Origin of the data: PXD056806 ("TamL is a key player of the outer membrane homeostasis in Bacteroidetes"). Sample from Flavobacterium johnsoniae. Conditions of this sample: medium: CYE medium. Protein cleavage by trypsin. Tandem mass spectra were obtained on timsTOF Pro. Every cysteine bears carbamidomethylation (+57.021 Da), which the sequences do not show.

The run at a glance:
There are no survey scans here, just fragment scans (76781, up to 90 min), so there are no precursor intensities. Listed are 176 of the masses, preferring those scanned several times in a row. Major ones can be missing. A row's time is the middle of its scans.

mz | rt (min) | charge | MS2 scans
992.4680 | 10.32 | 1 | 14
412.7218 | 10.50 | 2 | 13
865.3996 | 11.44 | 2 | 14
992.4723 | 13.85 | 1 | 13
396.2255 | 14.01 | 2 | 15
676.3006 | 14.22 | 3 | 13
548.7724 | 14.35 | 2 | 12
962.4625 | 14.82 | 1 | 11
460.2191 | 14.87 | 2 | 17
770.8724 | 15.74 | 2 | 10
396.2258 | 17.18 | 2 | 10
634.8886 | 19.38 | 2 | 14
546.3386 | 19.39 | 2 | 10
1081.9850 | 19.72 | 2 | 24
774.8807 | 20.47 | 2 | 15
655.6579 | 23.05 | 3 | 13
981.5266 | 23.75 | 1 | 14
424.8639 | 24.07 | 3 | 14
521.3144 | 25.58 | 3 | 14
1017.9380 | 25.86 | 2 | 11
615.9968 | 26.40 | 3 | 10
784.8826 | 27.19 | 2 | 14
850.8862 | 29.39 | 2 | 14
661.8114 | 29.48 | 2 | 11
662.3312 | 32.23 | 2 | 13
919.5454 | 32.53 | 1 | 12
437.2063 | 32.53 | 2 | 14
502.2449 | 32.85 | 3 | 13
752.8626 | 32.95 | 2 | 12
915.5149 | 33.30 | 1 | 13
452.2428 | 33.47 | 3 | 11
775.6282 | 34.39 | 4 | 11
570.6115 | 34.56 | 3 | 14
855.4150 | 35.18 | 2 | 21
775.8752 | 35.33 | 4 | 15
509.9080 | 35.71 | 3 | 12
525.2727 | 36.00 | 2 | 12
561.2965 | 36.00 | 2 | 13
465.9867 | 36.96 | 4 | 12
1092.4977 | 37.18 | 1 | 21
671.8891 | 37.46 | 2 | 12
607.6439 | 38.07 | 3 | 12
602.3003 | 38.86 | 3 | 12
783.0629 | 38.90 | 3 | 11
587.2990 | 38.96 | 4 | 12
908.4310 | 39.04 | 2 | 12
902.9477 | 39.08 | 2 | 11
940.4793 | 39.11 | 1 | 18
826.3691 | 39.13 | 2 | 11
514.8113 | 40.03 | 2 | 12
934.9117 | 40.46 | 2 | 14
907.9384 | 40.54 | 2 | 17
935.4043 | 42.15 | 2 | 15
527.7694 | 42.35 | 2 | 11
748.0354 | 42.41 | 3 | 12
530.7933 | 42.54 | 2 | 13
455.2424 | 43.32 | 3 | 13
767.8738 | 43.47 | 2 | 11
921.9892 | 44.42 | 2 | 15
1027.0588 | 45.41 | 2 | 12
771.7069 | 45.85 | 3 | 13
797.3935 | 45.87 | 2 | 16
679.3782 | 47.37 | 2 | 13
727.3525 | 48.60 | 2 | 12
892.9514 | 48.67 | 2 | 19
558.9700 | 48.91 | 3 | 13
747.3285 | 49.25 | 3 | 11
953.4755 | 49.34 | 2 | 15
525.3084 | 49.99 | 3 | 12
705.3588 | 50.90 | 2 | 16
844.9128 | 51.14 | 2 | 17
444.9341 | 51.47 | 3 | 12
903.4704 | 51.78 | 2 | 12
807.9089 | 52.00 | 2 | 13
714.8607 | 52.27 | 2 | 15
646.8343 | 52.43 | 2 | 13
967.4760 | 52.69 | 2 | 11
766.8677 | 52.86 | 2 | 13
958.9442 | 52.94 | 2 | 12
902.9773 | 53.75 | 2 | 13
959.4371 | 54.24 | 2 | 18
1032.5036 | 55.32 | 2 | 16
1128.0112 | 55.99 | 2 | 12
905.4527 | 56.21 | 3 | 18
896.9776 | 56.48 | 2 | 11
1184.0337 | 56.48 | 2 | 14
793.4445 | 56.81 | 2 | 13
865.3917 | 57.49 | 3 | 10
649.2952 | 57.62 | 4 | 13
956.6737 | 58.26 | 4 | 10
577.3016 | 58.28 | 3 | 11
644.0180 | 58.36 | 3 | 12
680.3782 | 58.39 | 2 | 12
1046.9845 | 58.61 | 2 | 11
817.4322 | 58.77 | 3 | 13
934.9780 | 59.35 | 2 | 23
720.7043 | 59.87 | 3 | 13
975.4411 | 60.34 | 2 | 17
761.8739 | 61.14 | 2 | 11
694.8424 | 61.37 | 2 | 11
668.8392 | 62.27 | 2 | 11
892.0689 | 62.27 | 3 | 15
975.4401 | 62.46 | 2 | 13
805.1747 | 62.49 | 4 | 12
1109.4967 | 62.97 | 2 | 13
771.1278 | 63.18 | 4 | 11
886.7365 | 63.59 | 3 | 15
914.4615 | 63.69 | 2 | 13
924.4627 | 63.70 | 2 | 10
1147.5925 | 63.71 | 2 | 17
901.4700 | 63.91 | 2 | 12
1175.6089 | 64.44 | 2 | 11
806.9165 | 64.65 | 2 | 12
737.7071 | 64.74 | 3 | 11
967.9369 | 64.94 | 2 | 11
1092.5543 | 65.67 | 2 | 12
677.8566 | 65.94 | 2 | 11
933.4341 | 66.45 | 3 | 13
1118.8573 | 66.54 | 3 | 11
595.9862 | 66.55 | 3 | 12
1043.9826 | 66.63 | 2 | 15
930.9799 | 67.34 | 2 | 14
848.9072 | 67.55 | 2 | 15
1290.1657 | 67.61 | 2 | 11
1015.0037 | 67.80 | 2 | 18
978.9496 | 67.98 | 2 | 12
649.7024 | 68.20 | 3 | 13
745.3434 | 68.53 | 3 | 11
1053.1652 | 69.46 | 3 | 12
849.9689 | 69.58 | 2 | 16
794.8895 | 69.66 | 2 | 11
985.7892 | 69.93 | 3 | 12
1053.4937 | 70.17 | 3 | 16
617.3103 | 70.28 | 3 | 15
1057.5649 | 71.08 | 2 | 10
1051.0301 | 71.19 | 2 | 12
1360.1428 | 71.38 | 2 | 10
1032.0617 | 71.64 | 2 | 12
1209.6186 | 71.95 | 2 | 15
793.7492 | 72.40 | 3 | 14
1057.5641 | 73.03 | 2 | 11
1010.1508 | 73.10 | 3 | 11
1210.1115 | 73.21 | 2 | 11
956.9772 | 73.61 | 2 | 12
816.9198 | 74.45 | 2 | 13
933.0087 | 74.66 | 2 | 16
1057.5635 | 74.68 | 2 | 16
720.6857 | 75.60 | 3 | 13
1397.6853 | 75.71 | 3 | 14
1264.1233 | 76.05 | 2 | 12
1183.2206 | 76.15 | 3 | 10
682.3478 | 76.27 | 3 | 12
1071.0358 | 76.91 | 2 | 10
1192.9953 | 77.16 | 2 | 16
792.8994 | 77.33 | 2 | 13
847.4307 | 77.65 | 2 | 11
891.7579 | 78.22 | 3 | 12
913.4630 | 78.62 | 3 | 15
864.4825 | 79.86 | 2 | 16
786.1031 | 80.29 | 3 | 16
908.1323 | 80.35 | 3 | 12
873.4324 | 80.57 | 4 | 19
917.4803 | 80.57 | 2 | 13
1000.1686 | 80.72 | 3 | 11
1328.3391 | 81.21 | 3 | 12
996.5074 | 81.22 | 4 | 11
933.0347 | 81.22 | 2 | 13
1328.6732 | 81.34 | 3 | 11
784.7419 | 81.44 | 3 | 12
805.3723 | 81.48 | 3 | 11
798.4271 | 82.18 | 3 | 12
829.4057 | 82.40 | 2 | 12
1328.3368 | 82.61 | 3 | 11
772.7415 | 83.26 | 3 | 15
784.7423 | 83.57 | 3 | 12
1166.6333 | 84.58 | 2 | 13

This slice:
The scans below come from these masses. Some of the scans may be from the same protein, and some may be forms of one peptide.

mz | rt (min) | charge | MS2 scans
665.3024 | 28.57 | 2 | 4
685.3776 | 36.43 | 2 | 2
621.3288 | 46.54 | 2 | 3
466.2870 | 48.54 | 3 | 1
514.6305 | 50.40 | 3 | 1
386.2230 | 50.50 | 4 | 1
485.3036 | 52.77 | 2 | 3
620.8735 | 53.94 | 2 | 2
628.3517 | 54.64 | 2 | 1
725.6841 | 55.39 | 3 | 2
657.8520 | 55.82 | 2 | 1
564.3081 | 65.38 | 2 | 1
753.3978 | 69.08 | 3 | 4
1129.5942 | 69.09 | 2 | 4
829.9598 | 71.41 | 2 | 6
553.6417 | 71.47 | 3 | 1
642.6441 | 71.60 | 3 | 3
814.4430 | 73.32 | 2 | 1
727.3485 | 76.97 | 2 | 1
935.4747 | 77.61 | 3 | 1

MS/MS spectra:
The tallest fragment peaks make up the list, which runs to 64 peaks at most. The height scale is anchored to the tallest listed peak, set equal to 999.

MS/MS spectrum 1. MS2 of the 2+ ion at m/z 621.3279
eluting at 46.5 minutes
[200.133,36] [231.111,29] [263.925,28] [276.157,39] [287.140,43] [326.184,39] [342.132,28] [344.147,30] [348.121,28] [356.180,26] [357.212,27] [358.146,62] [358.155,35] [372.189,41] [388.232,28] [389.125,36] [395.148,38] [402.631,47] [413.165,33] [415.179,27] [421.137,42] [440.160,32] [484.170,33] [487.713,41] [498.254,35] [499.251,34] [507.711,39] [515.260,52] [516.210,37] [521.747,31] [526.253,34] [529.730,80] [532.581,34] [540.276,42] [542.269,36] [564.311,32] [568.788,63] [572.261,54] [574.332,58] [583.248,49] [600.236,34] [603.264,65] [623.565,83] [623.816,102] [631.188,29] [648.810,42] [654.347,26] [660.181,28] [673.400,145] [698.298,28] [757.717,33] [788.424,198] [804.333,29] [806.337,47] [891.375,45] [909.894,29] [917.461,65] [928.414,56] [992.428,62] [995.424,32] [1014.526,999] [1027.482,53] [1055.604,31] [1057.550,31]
Candidates, best first:
1. NLPEDVVSVNR (99%)
From: Regulator of nucleoside diphosphate kinase (SAMN05444388_10536, A0A1M5NLG5)
Interpreted peaks: 388.232 (y3); 574.332 (y5); 673.400 (y6); 788.424 (y7); 917.461 (y8); 1014.526 (y9); 564.311 (y10^2); 499.251 (y9-NH3^2); 342.132 (PED internal); 344.147 (EDV internal)

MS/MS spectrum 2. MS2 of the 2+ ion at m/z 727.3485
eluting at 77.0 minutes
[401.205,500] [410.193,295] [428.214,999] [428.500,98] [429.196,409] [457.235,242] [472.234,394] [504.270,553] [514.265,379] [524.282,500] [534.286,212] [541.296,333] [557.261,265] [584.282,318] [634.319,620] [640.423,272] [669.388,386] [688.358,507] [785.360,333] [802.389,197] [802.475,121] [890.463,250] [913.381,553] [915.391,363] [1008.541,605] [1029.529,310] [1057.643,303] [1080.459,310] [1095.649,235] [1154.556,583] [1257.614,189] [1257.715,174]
Candidates, best first:
1. DALGALEMEFETK (90%)
From: DNA-directed RNA polymerase subunit beta (rpoB, A5FIJ3)
Interpreted peaks: 524.282 (y4); 913.381 (y7); 1154.556 (y10); 634.319 (y11^2); 428.214 (b5); 541.296 (b6)

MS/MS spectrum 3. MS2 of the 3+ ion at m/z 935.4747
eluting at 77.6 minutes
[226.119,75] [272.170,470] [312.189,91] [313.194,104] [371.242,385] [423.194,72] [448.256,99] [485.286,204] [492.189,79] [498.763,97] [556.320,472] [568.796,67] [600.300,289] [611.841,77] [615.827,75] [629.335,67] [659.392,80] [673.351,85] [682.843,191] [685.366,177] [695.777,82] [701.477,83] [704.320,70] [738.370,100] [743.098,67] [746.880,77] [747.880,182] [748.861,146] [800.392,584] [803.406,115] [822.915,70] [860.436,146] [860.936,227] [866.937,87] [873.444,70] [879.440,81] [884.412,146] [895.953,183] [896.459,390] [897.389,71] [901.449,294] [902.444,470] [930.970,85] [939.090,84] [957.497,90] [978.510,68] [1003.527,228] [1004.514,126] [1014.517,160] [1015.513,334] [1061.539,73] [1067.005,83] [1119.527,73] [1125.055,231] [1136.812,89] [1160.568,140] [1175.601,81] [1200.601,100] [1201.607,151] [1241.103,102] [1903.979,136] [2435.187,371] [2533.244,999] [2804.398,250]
Candidates, best first:
1. KFATPIFDGASLDEINALTDEANVPR (90%)
From: DNA-directed RNA polymerase subunit beta (rpoB, A5FIJ3)
Interpreted peaks: 272.170 (y2); 371.242 (y3); 485.286 (y4); 556.320 (y5); 685.366 (y6); 800.392 (y7); 901.449 (y8); 1014.517 (y9); 600.300 (y11^2); 448.256 (b4); 746.880 (b14^2); 803.406 (b15^2); 860.436 (b16^2); 895.953 (b17^2); 1903.979 (b18); 1125.055 (b21^2); 1160.568 (b22^2); 2533.244 (b24); 884.412 (y8-NH3); 498.763 (y9-H2O^2); 615.827 (b12-H2O^2); 673.351 (b13-H2O^2); 738.370 (b14-NH3^2); 2804.398 (precursor); 860.936 (b16^2 13C); 896.459 (b17^2 13C)

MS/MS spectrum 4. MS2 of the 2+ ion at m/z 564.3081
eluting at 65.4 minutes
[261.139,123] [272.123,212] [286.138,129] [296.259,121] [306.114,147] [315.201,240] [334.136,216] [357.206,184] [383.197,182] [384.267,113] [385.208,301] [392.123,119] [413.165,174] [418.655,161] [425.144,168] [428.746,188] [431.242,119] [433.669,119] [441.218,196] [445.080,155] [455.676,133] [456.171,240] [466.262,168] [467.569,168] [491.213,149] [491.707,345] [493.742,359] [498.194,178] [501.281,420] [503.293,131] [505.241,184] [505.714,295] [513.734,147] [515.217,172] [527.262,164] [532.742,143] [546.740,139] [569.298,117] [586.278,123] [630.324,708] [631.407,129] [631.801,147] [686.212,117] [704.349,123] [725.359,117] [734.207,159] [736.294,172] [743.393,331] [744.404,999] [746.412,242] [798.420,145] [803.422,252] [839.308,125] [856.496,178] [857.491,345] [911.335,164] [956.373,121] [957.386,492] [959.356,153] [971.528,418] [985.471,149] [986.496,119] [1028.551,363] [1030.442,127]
Candidates, best first:
1. VGDLIEWPAK (99%)
From: Regulator of nucleoside diphosphate kinase (SAMN05444388_10536, A0A1M5NLG5)
Interpreted peaks: 315.201 (y3); 501.281 (y4); 630.324 (y5); 856.496 (y7); 428.746 (y7^2); 971.528 (y8); 1028.551 (y9); 272.123 (b3); 385.208 (b4); 286.138 (GDL internal)

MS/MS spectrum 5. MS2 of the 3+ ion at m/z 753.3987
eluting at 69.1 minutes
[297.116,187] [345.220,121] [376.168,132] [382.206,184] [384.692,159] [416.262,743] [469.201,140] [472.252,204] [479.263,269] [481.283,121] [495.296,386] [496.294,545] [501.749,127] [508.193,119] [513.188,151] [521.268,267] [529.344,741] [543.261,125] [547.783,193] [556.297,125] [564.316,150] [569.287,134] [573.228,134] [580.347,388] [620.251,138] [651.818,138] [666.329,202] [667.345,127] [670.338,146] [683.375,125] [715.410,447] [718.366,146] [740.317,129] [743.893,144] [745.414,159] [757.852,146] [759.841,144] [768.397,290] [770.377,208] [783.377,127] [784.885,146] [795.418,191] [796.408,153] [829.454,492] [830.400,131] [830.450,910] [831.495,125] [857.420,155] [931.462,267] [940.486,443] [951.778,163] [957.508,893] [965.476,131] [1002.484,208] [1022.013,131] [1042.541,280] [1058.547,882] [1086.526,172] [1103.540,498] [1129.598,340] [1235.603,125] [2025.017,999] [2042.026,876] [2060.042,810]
Candidates, best first:
1. VVPGQVLSEGYATQNGELALGR (99%)
From: DNA-directed RNA polymerase subunit beta (rpoB, A5FIJ3)
Interpreted peaks: 345.220 (y3); 416.262 (y4); 529.344 (y5); 715.410 (y7); 829.454 (y8); 957.508 (y9); 479.263 (y9^2); 1058.547 (y10); 783.377 (y15^2); 2060.042 (y20); 481.283 (b5); 580.347 (b6); 1129.598 (b11); 940.486 (y9-NH3); 521.268 (y10-NH3^2); 556.297 (y11-H2O^2); 666.329 (y13-H2O^2); 2042.026 (y20-H2O); 1022.013 (y20-NH3^2); 382.206 (VPGQ internal); 495.296 (PGQVL internal)

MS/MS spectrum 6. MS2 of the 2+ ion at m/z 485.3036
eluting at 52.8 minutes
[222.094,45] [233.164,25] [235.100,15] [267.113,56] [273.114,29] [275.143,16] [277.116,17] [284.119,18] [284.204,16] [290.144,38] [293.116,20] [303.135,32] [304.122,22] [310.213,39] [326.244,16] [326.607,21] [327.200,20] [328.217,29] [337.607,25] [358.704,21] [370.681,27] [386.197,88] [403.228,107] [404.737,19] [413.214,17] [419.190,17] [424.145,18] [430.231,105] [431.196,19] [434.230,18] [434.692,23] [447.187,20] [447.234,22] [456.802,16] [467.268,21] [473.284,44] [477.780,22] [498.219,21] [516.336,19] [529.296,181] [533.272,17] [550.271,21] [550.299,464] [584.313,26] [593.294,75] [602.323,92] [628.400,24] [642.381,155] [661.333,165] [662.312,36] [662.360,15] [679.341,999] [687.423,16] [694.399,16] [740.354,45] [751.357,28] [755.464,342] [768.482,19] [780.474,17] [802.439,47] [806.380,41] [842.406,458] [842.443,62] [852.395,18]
Candidates, best first:
1. TILLVGPEK (99%)
From: Regulator of nucleoside diphosphate kinase (SAMN05444388_10536, A0A1M5NLG5)
Interpreted peaks: 430.231 (y4); 529.296 (y5); 642.381 (y6); 755.464 (y7); 310.213 (b3-H2O)

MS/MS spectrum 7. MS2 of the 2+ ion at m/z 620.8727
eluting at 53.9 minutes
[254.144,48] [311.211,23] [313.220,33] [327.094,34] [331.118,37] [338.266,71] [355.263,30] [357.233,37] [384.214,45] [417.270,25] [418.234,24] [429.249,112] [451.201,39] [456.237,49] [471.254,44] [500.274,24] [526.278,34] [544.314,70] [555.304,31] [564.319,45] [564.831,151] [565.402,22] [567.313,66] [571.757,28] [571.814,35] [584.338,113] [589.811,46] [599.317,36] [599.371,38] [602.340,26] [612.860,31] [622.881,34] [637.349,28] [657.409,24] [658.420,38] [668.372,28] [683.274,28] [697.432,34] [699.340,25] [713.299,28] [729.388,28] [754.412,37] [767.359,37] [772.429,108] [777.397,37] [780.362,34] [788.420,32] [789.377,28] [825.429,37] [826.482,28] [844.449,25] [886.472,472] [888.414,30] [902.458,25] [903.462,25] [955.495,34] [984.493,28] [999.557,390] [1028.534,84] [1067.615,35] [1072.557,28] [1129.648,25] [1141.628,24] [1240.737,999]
Candidates, best first:
1. IKLNDLQGALR (99%)
From: DNA-directed RNA polymerase subunit beta (rpoB, A5FIJ3)
Interpreted peaks: 544.314 (y5); 657.409 (y6); 772.429 (y7); 886.472 (y8); 999.557 (y9); 500.274 (y9^2); 564.319 (y10^2); 584.338 (b5); 697.432 (b6); 754.412 (y7-H2O); 567.313 (b5-NH3); 1240.737 (precursor); 471.254 (KLND internal)

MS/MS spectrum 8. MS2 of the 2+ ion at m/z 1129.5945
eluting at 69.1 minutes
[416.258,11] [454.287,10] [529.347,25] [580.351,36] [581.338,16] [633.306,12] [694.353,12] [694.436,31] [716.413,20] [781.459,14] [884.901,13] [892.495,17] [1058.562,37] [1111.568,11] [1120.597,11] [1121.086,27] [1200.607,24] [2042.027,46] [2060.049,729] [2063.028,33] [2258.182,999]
The same neutral mass as scan 5, in a different charge state and at about the same time. The peaks in common include that scan's b6, y4, y5, y10 and y20.
Candidates, best first:
1. VVPGQVLSEGYATQNGELALGR (60%)
From: DNA-directed RNA polymerase subunit beta (rpoB, A5FIJ3), if the peptide is right
Interpreted peaks: 416.258 (y4); 529.347 (y5); 1058.562 (y10); 2060.049 (y20); 580.351 (b6); 1200.607 (b12); 2042.027 (y20-H2O); 892.495 (b9-NH3); 1111.568 (b11-H2O); 1120.597 (precursor-H2O^2); 1121.086 (precursor-NH3^2); 2258.182 (precursor)

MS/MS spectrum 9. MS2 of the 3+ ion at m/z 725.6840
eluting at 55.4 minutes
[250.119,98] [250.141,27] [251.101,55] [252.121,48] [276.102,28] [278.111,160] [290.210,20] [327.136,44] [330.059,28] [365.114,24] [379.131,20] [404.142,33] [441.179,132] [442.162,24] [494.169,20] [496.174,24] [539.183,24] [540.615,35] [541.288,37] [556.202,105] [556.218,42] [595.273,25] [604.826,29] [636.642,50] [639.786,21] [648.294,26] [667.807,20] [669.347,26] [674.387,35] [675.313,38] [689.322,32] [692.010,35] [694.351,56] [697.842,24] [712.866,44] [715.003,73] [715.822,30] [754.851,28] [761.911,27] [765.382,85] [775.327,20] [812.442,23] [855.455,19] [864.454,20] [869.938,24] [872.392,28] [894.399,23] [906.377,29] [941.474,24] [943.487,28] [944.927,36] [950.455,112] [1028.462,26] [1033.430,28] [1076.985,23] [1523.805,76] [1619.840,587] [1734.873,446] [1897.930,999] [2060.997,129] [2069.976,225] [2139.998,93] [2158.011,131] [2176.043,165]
Candidates, best first:
1. NYYDPVSETNKVAYQDLR (90%)
From: Outer membrane insertion C-terminal signal (SAMN05444388_101865, A0A1M5HI02)
Interpreted peaks: 694.351 (y5); 765.382 (y6); 864.454 (y7); 761.911 (y13^2); 1619.840 (y14); 1734.873 (y15); 1897.930 (y16); 2060.997 (y17); 278.111 (b2); 441.179 (b3); 556.202 (b4); 539.183 (b4-NH3); 250.119 (a2); 327.136 (YY internal); 442.162 (YYD internal)

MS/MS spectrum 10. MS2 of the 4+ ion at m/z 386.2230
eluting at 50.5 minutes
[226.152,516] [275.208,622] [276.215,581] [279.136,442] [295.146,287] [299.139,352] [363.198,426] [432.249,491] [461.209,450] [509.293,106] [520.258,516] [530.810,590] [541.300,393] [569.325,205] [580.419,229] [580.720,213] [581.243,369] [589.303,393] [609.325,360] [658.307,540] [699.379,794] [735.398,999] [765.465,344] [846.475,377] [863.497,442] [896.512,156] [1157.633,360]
Candidates, best first:
1. VATLFFKPEAYKK (90%)
From: Hypoxanthine phosphoribosyltransferase (Fjoh_0421, A5FMV8)
Interpreted peaks: 275.208 (y2); 735.398 (y6); 863.497 (y7); 432.249 (y7^2); 1157.633 (y9); 846.475 (y7-NH3)

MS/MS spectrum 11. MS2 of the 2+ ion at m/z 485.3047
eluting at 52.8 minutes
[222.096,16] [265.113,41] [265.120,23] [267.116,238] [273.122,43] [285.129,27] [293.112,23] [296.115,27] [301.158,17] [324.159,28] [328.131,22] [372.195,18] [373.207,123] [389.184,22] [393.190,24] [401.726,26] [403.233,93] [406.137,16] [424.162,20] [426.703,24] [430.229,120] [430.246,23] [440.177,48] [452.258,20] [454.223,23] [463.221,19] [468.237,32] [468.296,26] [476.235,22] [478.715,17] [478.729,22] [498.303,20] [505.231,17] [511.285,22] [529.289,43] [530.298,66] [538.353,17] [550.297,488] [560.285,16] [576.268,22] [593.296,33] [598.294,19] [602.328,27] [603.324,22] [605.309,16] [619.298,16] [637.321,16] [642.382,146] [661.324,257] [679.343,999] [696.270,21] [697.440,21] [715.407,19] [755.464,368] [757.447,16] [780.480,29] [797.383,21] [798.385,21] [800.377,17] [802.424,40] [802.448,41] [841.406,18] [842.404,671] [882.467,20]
Same precursor as scan 6 and at about the same time. Shared peaks include that scan's y4, y6 and y7.
Candidates, best first:
1. TILLVGPEK (99%)
From: Regulator of nucleoside diphosphate kinase (SAMN05444388_10536, A0A1M5NLG5)
Interpreted peaks: 373.207 (y3); 430.229 (y4); 642.382 (y6); 755.464 (y7); 511.285 (y5-H2O)

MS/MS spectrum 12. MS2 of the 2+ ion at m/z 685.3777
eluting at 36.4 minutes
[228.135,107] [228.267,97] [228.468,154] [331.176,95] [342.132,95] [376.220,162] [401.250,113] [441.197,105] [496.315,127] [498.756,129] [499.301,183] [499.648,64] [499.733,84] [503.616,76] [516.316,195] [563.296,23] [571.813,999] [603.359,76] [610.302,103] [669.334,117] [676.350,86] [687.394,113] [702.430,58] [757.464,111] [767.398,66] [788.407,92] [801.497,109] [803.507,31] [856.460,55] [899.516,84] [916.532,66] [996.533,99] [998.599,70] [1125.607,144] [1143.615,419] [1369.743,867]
Relative to scan 1, the neutral mass is about 128.10 Da heavier. Moved by the same mass: that scan's y5 to 702.430 (y6 here), y6 to 801.497 (y7 here), y7 to 916.532 (y8 here).
Candidates, best first:
1. NLPEDVVSVNRK (99%)
From: Regulator of nucleoside diphosphate kinase (SAMN05444388_10536, A0A1M5NLG5)
Interpreted peaks: 603.359 (y5); 702.430 (y6); 801.497 (y7); 401.250 (y7^2); 916.532 (y8); 571.813 (y10^2); 228.135 (b2); 767.398 (b7); 499.301 (y4-NH3); 1125.607 (y10-NH3); 563.296 (y10-NH3^2); 1369.743 (precursor); 342.132 (PED internal); 441.197 (PEDV internal)

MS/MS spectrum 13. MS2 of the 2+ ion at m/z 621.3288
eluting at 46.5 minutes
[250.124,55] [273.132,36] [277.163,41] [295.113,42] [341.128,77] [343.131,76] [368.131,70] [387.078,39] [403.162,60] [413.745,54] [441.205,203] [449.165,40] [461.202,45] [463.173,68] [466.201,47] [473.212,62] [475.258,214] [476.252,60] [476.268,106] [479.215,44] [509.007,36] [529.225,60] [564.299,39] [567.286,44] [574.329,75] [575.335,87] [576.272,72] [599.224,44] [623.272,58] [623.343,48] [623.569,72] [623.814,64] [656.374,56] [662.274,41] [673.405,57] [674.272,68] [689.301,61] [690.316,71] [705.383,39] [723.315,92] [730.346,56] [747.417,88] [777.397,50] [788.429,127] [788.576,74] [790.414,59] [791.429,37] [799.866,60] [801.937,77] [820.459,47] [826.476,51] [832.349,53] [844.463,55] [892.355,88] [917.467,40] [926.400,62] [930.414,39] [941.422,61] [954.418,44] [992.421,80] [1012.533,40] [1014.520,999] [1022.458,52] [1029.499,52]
Same precursor as scan 1 and at about the same time. Shared peaks include scan 1's y5, y6, y7, y8, y9 and y10^2.
Candidates, best first:
1. NLPEDVVSVNR (99%)
From: Regulator of nucleoside diphosphate kinase (SAMN05444388_10536, A0A1M5NLG5)
Interpreted peaks: 475.258 (y4); 574.329 (y5); 673.405 (y6); 788.429 (y7); 917.467 (y8); 1014.520 (y9); 564.299 (y10^2); 656.374 (y6-NH3)

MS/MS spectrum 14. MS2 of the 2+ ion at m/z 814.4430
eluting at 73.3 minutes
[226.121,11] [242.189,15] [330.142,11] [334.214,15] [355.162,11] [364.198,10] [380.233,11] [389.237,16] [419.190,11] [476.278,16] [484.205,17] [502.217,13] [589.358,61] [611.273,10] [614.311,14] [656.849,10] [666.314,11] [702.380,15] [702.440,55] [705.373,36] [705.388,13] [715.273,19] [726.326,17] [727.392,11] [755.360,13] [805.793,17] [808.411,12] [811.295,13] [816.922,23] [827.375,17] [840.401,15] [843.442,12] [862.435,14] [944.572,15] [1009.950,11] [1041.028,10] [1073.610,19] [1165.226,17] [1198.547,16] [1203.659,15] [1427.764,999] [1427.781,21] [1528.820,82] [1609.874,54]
Candidates, best first:
1. VTPQEEELLLSELK (99%)
From: Regulator of nucleoside diphosphate kinase (SAMN05444388_10536, A0A1M5NLG5)
Interpreted peaks: 389.237 (y3); 476.278 (y4); 589.358 (y5); 702.440 (y6); 944.572 (y8); 1073.610 (y9); 1427.764 (y12); 1528.820 (y13); 242.189 (y2-H2O); 656.849 (y11-H2O^2); 705.373 (y12-H2O^2); 666.314 (b6-H2O); 226.121 (PQ internal); 355.162 (PQE internal); 484.205 (PQEE internal)

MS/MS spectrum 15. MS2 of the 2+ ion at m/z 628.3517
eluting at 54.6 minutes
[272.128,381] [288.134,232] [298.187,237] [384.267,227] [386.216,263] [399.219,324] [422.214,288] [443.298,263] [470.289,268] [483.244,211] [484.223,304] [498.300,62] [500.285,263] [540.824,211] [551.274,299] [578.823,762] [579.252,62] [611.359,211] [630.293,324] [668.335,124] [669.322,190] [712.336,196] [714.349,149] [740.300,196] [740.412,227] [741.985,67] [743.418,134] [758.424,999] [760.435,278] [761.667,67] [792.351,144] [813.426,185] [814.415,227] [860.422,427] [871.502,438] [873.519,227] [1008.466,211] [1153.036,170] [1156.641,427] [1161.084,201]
Against scan 4, this peptide measures about 128.09 Da heavier. The peaks in common include scan 4's b3. Moved by the same mass: that scan's y3 to 443.298 (y4 here), y5 to 758.424 (y6 here), y9 to 1156.641 (y10 here).
Candidates, best first:
1. VGDLIEWPAKK (90%)
From: Regulator of nucleoside diphosphate kinase (SAMN05444388_10536, A0A1M5NLG5)
Interpreted peaks: 443.298 (y4); 758.424 (y6); 871.502 (y7); 1156.641 (y10); 578.823 (y10^2); 272.128 (b3); 498.300 (b5); 813.426 (b7); 740.412 (y6-H2O); 484.223 (EWPA internal)

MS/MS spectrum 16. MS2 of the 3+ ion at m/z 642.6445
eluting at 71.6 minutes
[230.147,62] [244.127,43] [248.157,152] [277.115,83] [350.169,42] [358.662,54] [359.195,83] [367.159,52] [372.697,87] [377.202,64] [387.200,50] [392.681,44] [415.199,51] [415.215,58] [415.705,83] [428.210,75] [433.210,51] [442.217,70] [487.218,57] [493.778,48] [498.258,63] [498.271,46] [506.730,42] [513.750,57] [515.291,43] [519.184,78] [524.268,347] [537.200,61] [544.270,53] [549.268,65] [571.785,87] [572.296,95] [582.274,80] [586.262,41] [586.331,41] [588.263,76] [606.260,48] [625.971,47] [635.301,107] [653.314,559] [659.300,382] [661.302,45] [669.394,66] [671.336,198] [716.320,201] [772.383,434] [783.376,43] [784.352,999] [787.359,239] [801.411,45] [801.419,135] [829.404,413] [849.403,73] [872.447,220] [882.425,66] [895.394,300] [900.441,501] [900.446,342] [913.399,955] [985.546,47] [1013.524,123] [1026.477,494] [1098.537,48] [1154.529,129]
Against scan 2, this peptide measures about 472.23 Da heavier. The peaks in common include that scan's y7. Moved by the same mass: scan 2's b5 to 900.441 (b9 here), b6 to 1013.524 (b10 here).
Candidates, best first:
1. TQDKDALGALEMEFETK (99%)
From: DNA-directed RNA polymerase subunit beta (rpoB, A5FIJ3)
Interpreted peaks: 248.157 (y2); 377.202 (y3); 524.268 (y4); 653.314 (y5); 784.352 (y6); 392.681 (y6^2); 913.399 (y7); 1026.477 (y8); 513.750 (y8^2); 549.268 (y9^2); 1154.529 (y10); 588.263 (b5); 659.300 (b6); 772.383 (b7); 829.404 (b8); 415.199 (b8^2); 900.441 (b9); 1013.524 (b10); 571.785 (b11^2); 230.147 (y2-H2O); 359.195 (y3-H2O); 635.301 (y5-H2O); 895.394 (y7-H2O); 882.425 (b9-H2O); 442.217 (b9-NH3^2); 498.258 (b10-H2O^2); 801.411 (a8); 872.447 (a9); 244.127 (DK internal); 487.218 (QDKD internal); 537.200 (EMEF internal)

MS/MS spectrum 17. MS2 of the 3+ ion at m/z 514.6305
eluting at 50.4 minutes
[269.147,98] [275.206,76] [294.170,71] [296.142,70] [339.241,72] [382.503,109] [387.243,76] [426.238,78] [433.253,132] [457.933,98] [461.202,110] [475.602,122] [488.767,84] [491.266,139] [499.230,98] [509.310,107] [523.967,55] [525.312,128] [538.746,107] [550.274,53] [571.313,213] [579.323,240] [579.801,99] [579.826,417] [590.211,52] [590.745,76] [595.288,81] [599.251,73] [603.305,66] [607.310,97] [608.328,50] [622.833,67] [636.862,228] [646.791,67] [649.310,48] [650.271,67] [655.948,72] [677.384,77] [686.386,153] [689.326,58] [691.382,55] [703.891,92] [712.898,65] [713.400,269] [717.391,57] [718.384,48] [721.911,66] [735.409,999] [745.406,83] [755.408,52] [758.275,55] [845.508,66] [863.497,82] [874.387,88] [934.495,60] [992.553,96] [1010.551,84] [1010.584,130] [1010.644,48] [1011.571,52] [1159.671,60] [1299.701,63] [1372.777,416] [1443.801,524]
Same neutral mass as scan 10, in a different charge state and at about the same time. Shared peaks include that scan's y2, y6 and y7.
Candidates, best first:
1. VATLFFKPEAYKK (99%)
From: Hypoxanthine phosphoribosyltransferase (Fjoh_0421, A5FMV8)
Interpreted peaks: 275.206 (y2); 509.310 (y4); 735.409 (y6); 863.497 (y7); 1010.551 (y8); 579.323 (y9^2); 686.386 (y11^2); 721.911 (y12^2); 717.391 (y6-H2O); 718.384 (y6-NH3); 992.553 (y8-H2O); 677.384 (y11-H2O^2); 712.898 (y12-H2O^2); 713.400 (y12-NH3^2); 426.238 (KPEA internal); 461.202 (PEAY internal)

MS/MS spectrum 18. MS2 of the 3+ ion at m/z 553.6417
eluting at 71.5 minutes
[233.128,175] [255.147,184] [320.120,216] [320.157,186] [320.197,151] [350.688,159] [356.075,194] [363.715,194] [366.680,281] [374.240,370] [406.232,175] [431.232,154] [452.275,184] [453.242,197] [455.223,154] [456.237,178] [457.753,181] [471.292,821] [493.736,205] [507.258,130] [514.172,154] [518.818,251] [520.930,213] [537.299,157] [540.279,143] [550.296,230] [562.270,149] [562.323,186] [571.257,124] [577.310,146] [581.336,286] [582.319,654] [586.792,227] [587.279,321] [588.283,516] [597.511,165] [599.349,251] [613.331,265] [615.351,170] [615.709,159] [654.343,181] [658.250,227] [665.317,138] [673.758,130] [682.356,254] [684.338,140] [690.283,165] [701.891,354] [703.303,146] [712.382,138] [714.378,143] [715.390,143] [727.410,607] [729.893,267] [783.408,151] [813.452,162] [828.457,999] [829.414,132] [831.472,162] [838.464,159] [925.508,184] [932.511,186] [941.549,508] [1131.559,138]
Candidates, best first:
1. SIGPYSLITQQPLGGK (90%)
From: DNA-directed RNA polymerase subunit beta (rpoB, A5FIJ3)
Interpreted peaks: 374.240 (y4); 471.292 (y5); 599.349 (y6); 727.410 (y7); 828.457 (y8); 941.549 (y9); 729.893 (y14^2); 831.472 (b8); 932.511 (b9); 582.319 (y6-NH3); 518.818 (y10-H2O^2); 562.323 (y11-H2O^2); 587.279 (b6-H2O); 813.452 (b8-H2O); 431.232 (IGPY internal); 455.223 (TQQP internal)

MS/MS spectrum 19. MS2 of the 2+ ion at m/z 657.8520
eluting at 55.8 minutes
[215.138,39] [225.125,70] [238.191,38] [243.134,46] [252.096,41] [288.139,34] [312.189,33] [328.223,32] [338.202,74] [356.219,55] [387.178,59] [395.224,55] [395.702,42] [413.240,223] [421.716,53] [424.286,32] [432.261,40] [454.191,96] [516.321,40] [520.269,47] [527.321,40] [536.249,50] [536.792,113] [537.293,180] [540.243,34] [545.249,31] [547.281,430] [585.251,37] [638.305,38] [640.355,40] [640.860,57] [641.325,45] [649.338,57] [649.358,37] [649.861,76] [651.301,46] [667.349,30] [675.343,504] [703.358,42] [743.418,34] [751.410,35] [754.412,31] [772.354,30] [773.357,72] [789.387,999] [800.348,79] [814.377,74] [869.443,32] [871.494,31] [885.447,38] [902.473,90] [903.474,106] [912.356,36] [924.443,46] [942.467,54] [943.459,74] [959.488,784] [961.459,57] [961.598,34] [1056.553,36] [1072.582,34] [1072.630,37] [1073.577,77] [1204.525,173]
Candidates, best first:
1. ELIGINQDLSGR (99%)
From: Hypoxanthine phosphoribosyltransferase (Fjoh_0421, A5FMV8)
Interpreted peaks: 432.261 (y4); 547.281 (y5); 675.343 (y6); 789.387 (y7); 902.473 (y8); 959.488 (y9); 1072.582 (y10); 536.792 (y10^2); 243.134 (b2); 356.219 (b3); 413.240 (b4); 640.355 (b6); 772.354 (y7-NH3); 885.447 (y8-NH3); 942.467 (y9-NH3); 225.125 (b2-H2O); 338.202 (b3-H2O); 395.224 (b4-H2O); 751.410 (b7-NH3); 215.138 (a2); 328.223 (a3); 649.338 (precursor-NH3^2)

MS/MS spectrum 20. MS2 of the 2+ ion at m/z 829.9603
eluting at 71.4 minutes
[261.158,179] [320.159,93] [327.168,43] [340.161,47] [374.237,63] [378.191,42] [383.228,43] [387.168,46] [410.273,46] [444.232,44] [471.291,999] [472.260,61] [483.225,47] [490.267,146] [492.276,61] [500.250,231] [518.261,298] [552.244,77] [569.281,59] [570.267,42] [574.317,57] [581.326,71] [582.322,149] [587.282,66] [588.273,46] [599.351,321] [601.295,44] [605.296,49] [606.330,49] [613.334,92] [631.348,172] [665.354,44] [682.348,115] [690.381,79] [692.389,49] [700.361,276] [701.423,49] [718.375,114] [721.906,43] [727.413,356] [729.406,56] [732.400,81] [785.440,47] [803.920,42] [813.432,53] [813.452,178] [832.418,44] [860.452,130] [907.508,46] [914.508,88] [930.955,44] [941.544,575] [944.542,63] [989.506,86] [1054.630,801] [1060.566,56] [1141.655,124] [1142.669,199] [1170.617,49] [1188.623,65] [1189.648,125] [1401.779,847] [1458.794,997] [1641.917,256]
The same neutral mass as scan 18, in a different charge state and at about the same time. Recurring here: scan 18's y4, y5, y6, y7 and y9.
Candidates, best first:
1. SIGPYSLITQQPLGGK (99%)
From: DNA-directed RNA polymerase subunit beta (rpoB, A5FIJ3)
Interpreted peaks: 261.158 (y3); 374.237 (y4); 471.291 (y5); 599.351 (y6); 727.413 (y7); 941.544 (y9); 1054.630 (y10); 1141.655 (y11); 1401.779 (y13); 1458.794 (y14); 518.261 (b5); 605.296 (b6); 718.375 (b7); 1060.566 (b10); 1188.623 (b11); 582.322 (y6-NH3); 692.389 (y13-H2O^2); 500.250 (b5-H2O); 587.282 (b6-H2O); 700.361 (b7-H2O); 813.452 (b8-H2O); 914.508 (b9-H2O); 1170.617 (b11-H2O); 490.267 (a5); 690.381 (a7)

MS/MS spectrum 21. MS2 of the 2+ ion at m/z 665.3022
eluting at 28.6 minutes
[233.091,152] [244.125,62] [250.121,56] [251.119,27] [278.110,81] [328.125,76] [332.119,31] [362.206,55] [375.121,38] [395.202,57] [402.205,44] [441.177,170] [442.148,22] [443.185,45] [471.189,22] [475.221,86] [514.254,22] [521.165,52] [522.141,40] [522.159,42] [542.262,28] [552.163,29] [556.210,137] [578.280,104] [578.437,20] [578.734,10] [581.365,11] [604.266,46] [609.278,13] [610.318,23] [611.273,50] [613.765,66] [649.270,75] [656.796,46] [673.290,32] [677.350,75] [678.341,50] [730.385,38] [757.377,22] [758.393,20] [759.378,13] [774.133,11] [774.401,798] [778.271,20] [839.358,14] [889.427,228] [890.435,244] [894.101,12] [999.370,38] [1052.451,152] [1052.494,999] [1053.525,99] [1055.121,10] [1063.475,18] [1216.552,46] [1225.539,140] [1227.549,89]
Compared with scan 9, this peptide measures about 845.44 Da lighter. The peaks in common include that scan's b2, b3 and b4. Moved by the same mass: that scan's y14 to 774.401 (y7 here), y15 to 889.427 (y8 here), y16 to 1052.494 (y9 here).
Candidates, best first:
1. NYYDPVSETNK (99%)
From: Outer membrane insertion C-terminal signal (SAMN05444388_101865, A0A1M5HI02)
Interpreted peaks: 362.206 (y3); 578.280 (y5); 677.350 (y6); 774.401 (y7); 889.427 (y8); 1052.494 (y9); 278.110 (b2); 441.177 (b3); 556.210 (b4); 839.358 (b7); 757.377 (y7-NH3); 250.121 (a2); 656.796 (precursor-NH3^2); 475.221 (YDPV internal); 514.254 (PVSET internal); 890.435 (y8 13C)

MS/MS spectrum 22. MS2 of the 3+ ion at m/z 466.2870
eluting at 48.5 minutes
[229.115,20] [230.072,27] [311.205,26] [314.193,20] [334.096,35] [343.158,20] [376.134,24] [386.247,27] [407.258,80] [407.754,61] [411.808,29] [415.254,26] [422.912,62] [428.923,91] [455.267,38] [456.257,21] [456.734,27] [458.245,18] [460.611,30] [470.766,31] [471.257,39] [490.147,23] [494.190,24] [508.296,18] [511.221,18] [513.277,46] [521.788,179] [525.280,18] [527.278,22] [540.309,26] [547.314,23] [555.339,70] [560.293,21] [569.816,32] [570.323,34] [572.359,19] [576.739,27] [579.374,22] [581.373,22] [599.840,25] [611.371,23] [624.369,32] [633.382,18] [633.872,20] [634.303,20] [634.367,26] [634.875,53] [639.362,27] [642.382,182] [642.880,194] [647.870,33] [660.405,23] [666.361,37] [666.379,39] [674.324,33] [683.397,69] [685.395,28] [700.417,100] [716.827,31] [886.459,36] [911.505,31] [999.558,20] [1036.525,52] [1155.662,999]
Compared with scan 7, this peptide measures about 156.11 Da heavier. Shifted by that mass, divided by the ion's charge: scan 7's y5 to 700.417 (y6 here), y9 to 1155.662 (y10 here), y10^2 to 642.382 (y11^2 here).
Candidates, best first:
1. IKLNDLQGALRR (99%)
From: DNA-directed RNA polymerase subunit beta (rpoB, A5FIJ3)
Interpreted peaks: 572.359 (y5); 700.417 (y6); 407.258 (y7^2); 521.788 (y9^2); 1155.662 (y10); 642.382 (y11^2); 314.193 (y2-NH3); 555.339 (y5-NH3); 683.397 (y6-NH3); 911.505 (y8-NH3); 456.257 (y8-NH3^2); 513.277 (y9-NH3^2); 569.816 (y10-NH3^2); 633.382 (y11-H2O^2); 633.872 (y11-NH3^2); 460.611 (precursor-NH3^3); 343.158 (LND internal); 471.257 (KLND internal); 570.323 (y10-NH3^2 13C); 642.880 (y11^2 13C)

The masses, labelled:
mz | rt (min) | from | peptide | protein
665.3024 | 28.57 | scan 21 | NYYDPVSETNK | Outer membrane insertion C-terminal signal (A0A1M5HI02)
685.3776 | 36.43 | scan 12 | NLPEDVVSVNRK | Regulator of nucleoside diphosphate kinase (A0A1M5NLG5)
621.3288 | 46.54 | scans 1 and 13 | NLPEDVVSVNR | Regulator of nucleoside diphosphate kinase (A0A1M5NLG5)
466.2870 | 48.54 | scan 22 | IKLNDLQGALRR | rpoB
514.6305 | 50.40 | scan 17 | VATLFFKPEAYKK | Hypoxanthine phosphoribosyltransferase (A5FMV8)
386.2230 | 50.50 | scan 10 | VATLFFKPEAYKK | Hypoxanthine phosphoribosyltransferase (A5FMV8)
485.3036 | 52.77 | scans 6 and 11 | TILLVGPEK | Regulator of nucleoside diphosphate kinase (A0A1M5NLG5)
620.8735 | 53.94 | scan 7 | IKLNDLQGALR | rpoB
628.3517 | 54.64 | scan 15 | VGDLIEWPAKK | Regulator of nucleoside diphosphate kinase (A0A1M5NLG5)
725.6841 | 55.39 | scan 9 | NYYDPVSETNKVAYQDLR | Outer membrane insertion C-terminal signal (A0A1M5HI02)
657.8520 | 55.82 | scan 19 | ELIGINQDLSGR | Hypoxanthine phosphoribosyltransferase (A5FMV8)
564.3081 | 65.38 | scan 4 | VGDLIEWPAK | Regulator of nucleoside diphosphate kinase (A0A1M5NLG5)
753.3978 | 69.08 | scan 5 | VVPGQVLSEGYATQNGELALGR | rpoB
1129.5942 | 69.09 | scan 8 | VVPGQVLSEGYATQNGELALGR (uncertain) | rpoB, if the peptide is right
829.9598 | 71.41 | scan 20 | SIGPYSLITQQPLGGK | rpoB
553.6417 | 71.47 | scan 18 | SIGPYSLITQQPLGGK | rpoB
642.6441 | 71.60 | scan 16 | TQDKDALGALEMEFETK | rpoB
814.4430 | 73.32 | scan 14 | VTPQEEELLLSELK | Regulator of nucleoside diphosphate kinase (A0A1M5NLG5)
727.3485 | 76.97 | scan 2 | DALGALEMEFETK | rpoB
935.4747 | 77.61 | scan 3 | KFATPIFDGASLDEINALTDEANVPR | rpoB

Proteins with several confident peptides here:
- Scans 1, 4, 6, 11, 12, 13, 14 and 15: 6 peptides of Regulator of nucleoside diphosphate kinase (SAMN05444388_10536, A0A1M5NLG5). These scans cover residues 25-38, 47-58, 71-79 and 102-112 of its 126 residues.
- Scans 2, 3, 5, 7, 16, 18, 20 and 22: 7 peptides of DNA-directed RNA polymerase subunit beta (rpoB, A5FIJ3). These scans cover residues 742-763, 910-926, 1003-1014, 1110-1135 and 1176-1191 of its 1270 residues. Scan 8 may belong here too.
- Scans 9 and 21: 2 peptides of Outer membrane insertion C-terminal signal (SAMN05444388_101865, A0A1M5HI02). These scans cover residues 82-99 of its 205 residues.
- Scans 10, 17 and 19: 2 peptides of Hypoxanthine phosphoribosyltransferase (Fjoh_0421, A5FMV8). These scans cover residues 83-94 and 126-138 of its 176 residues.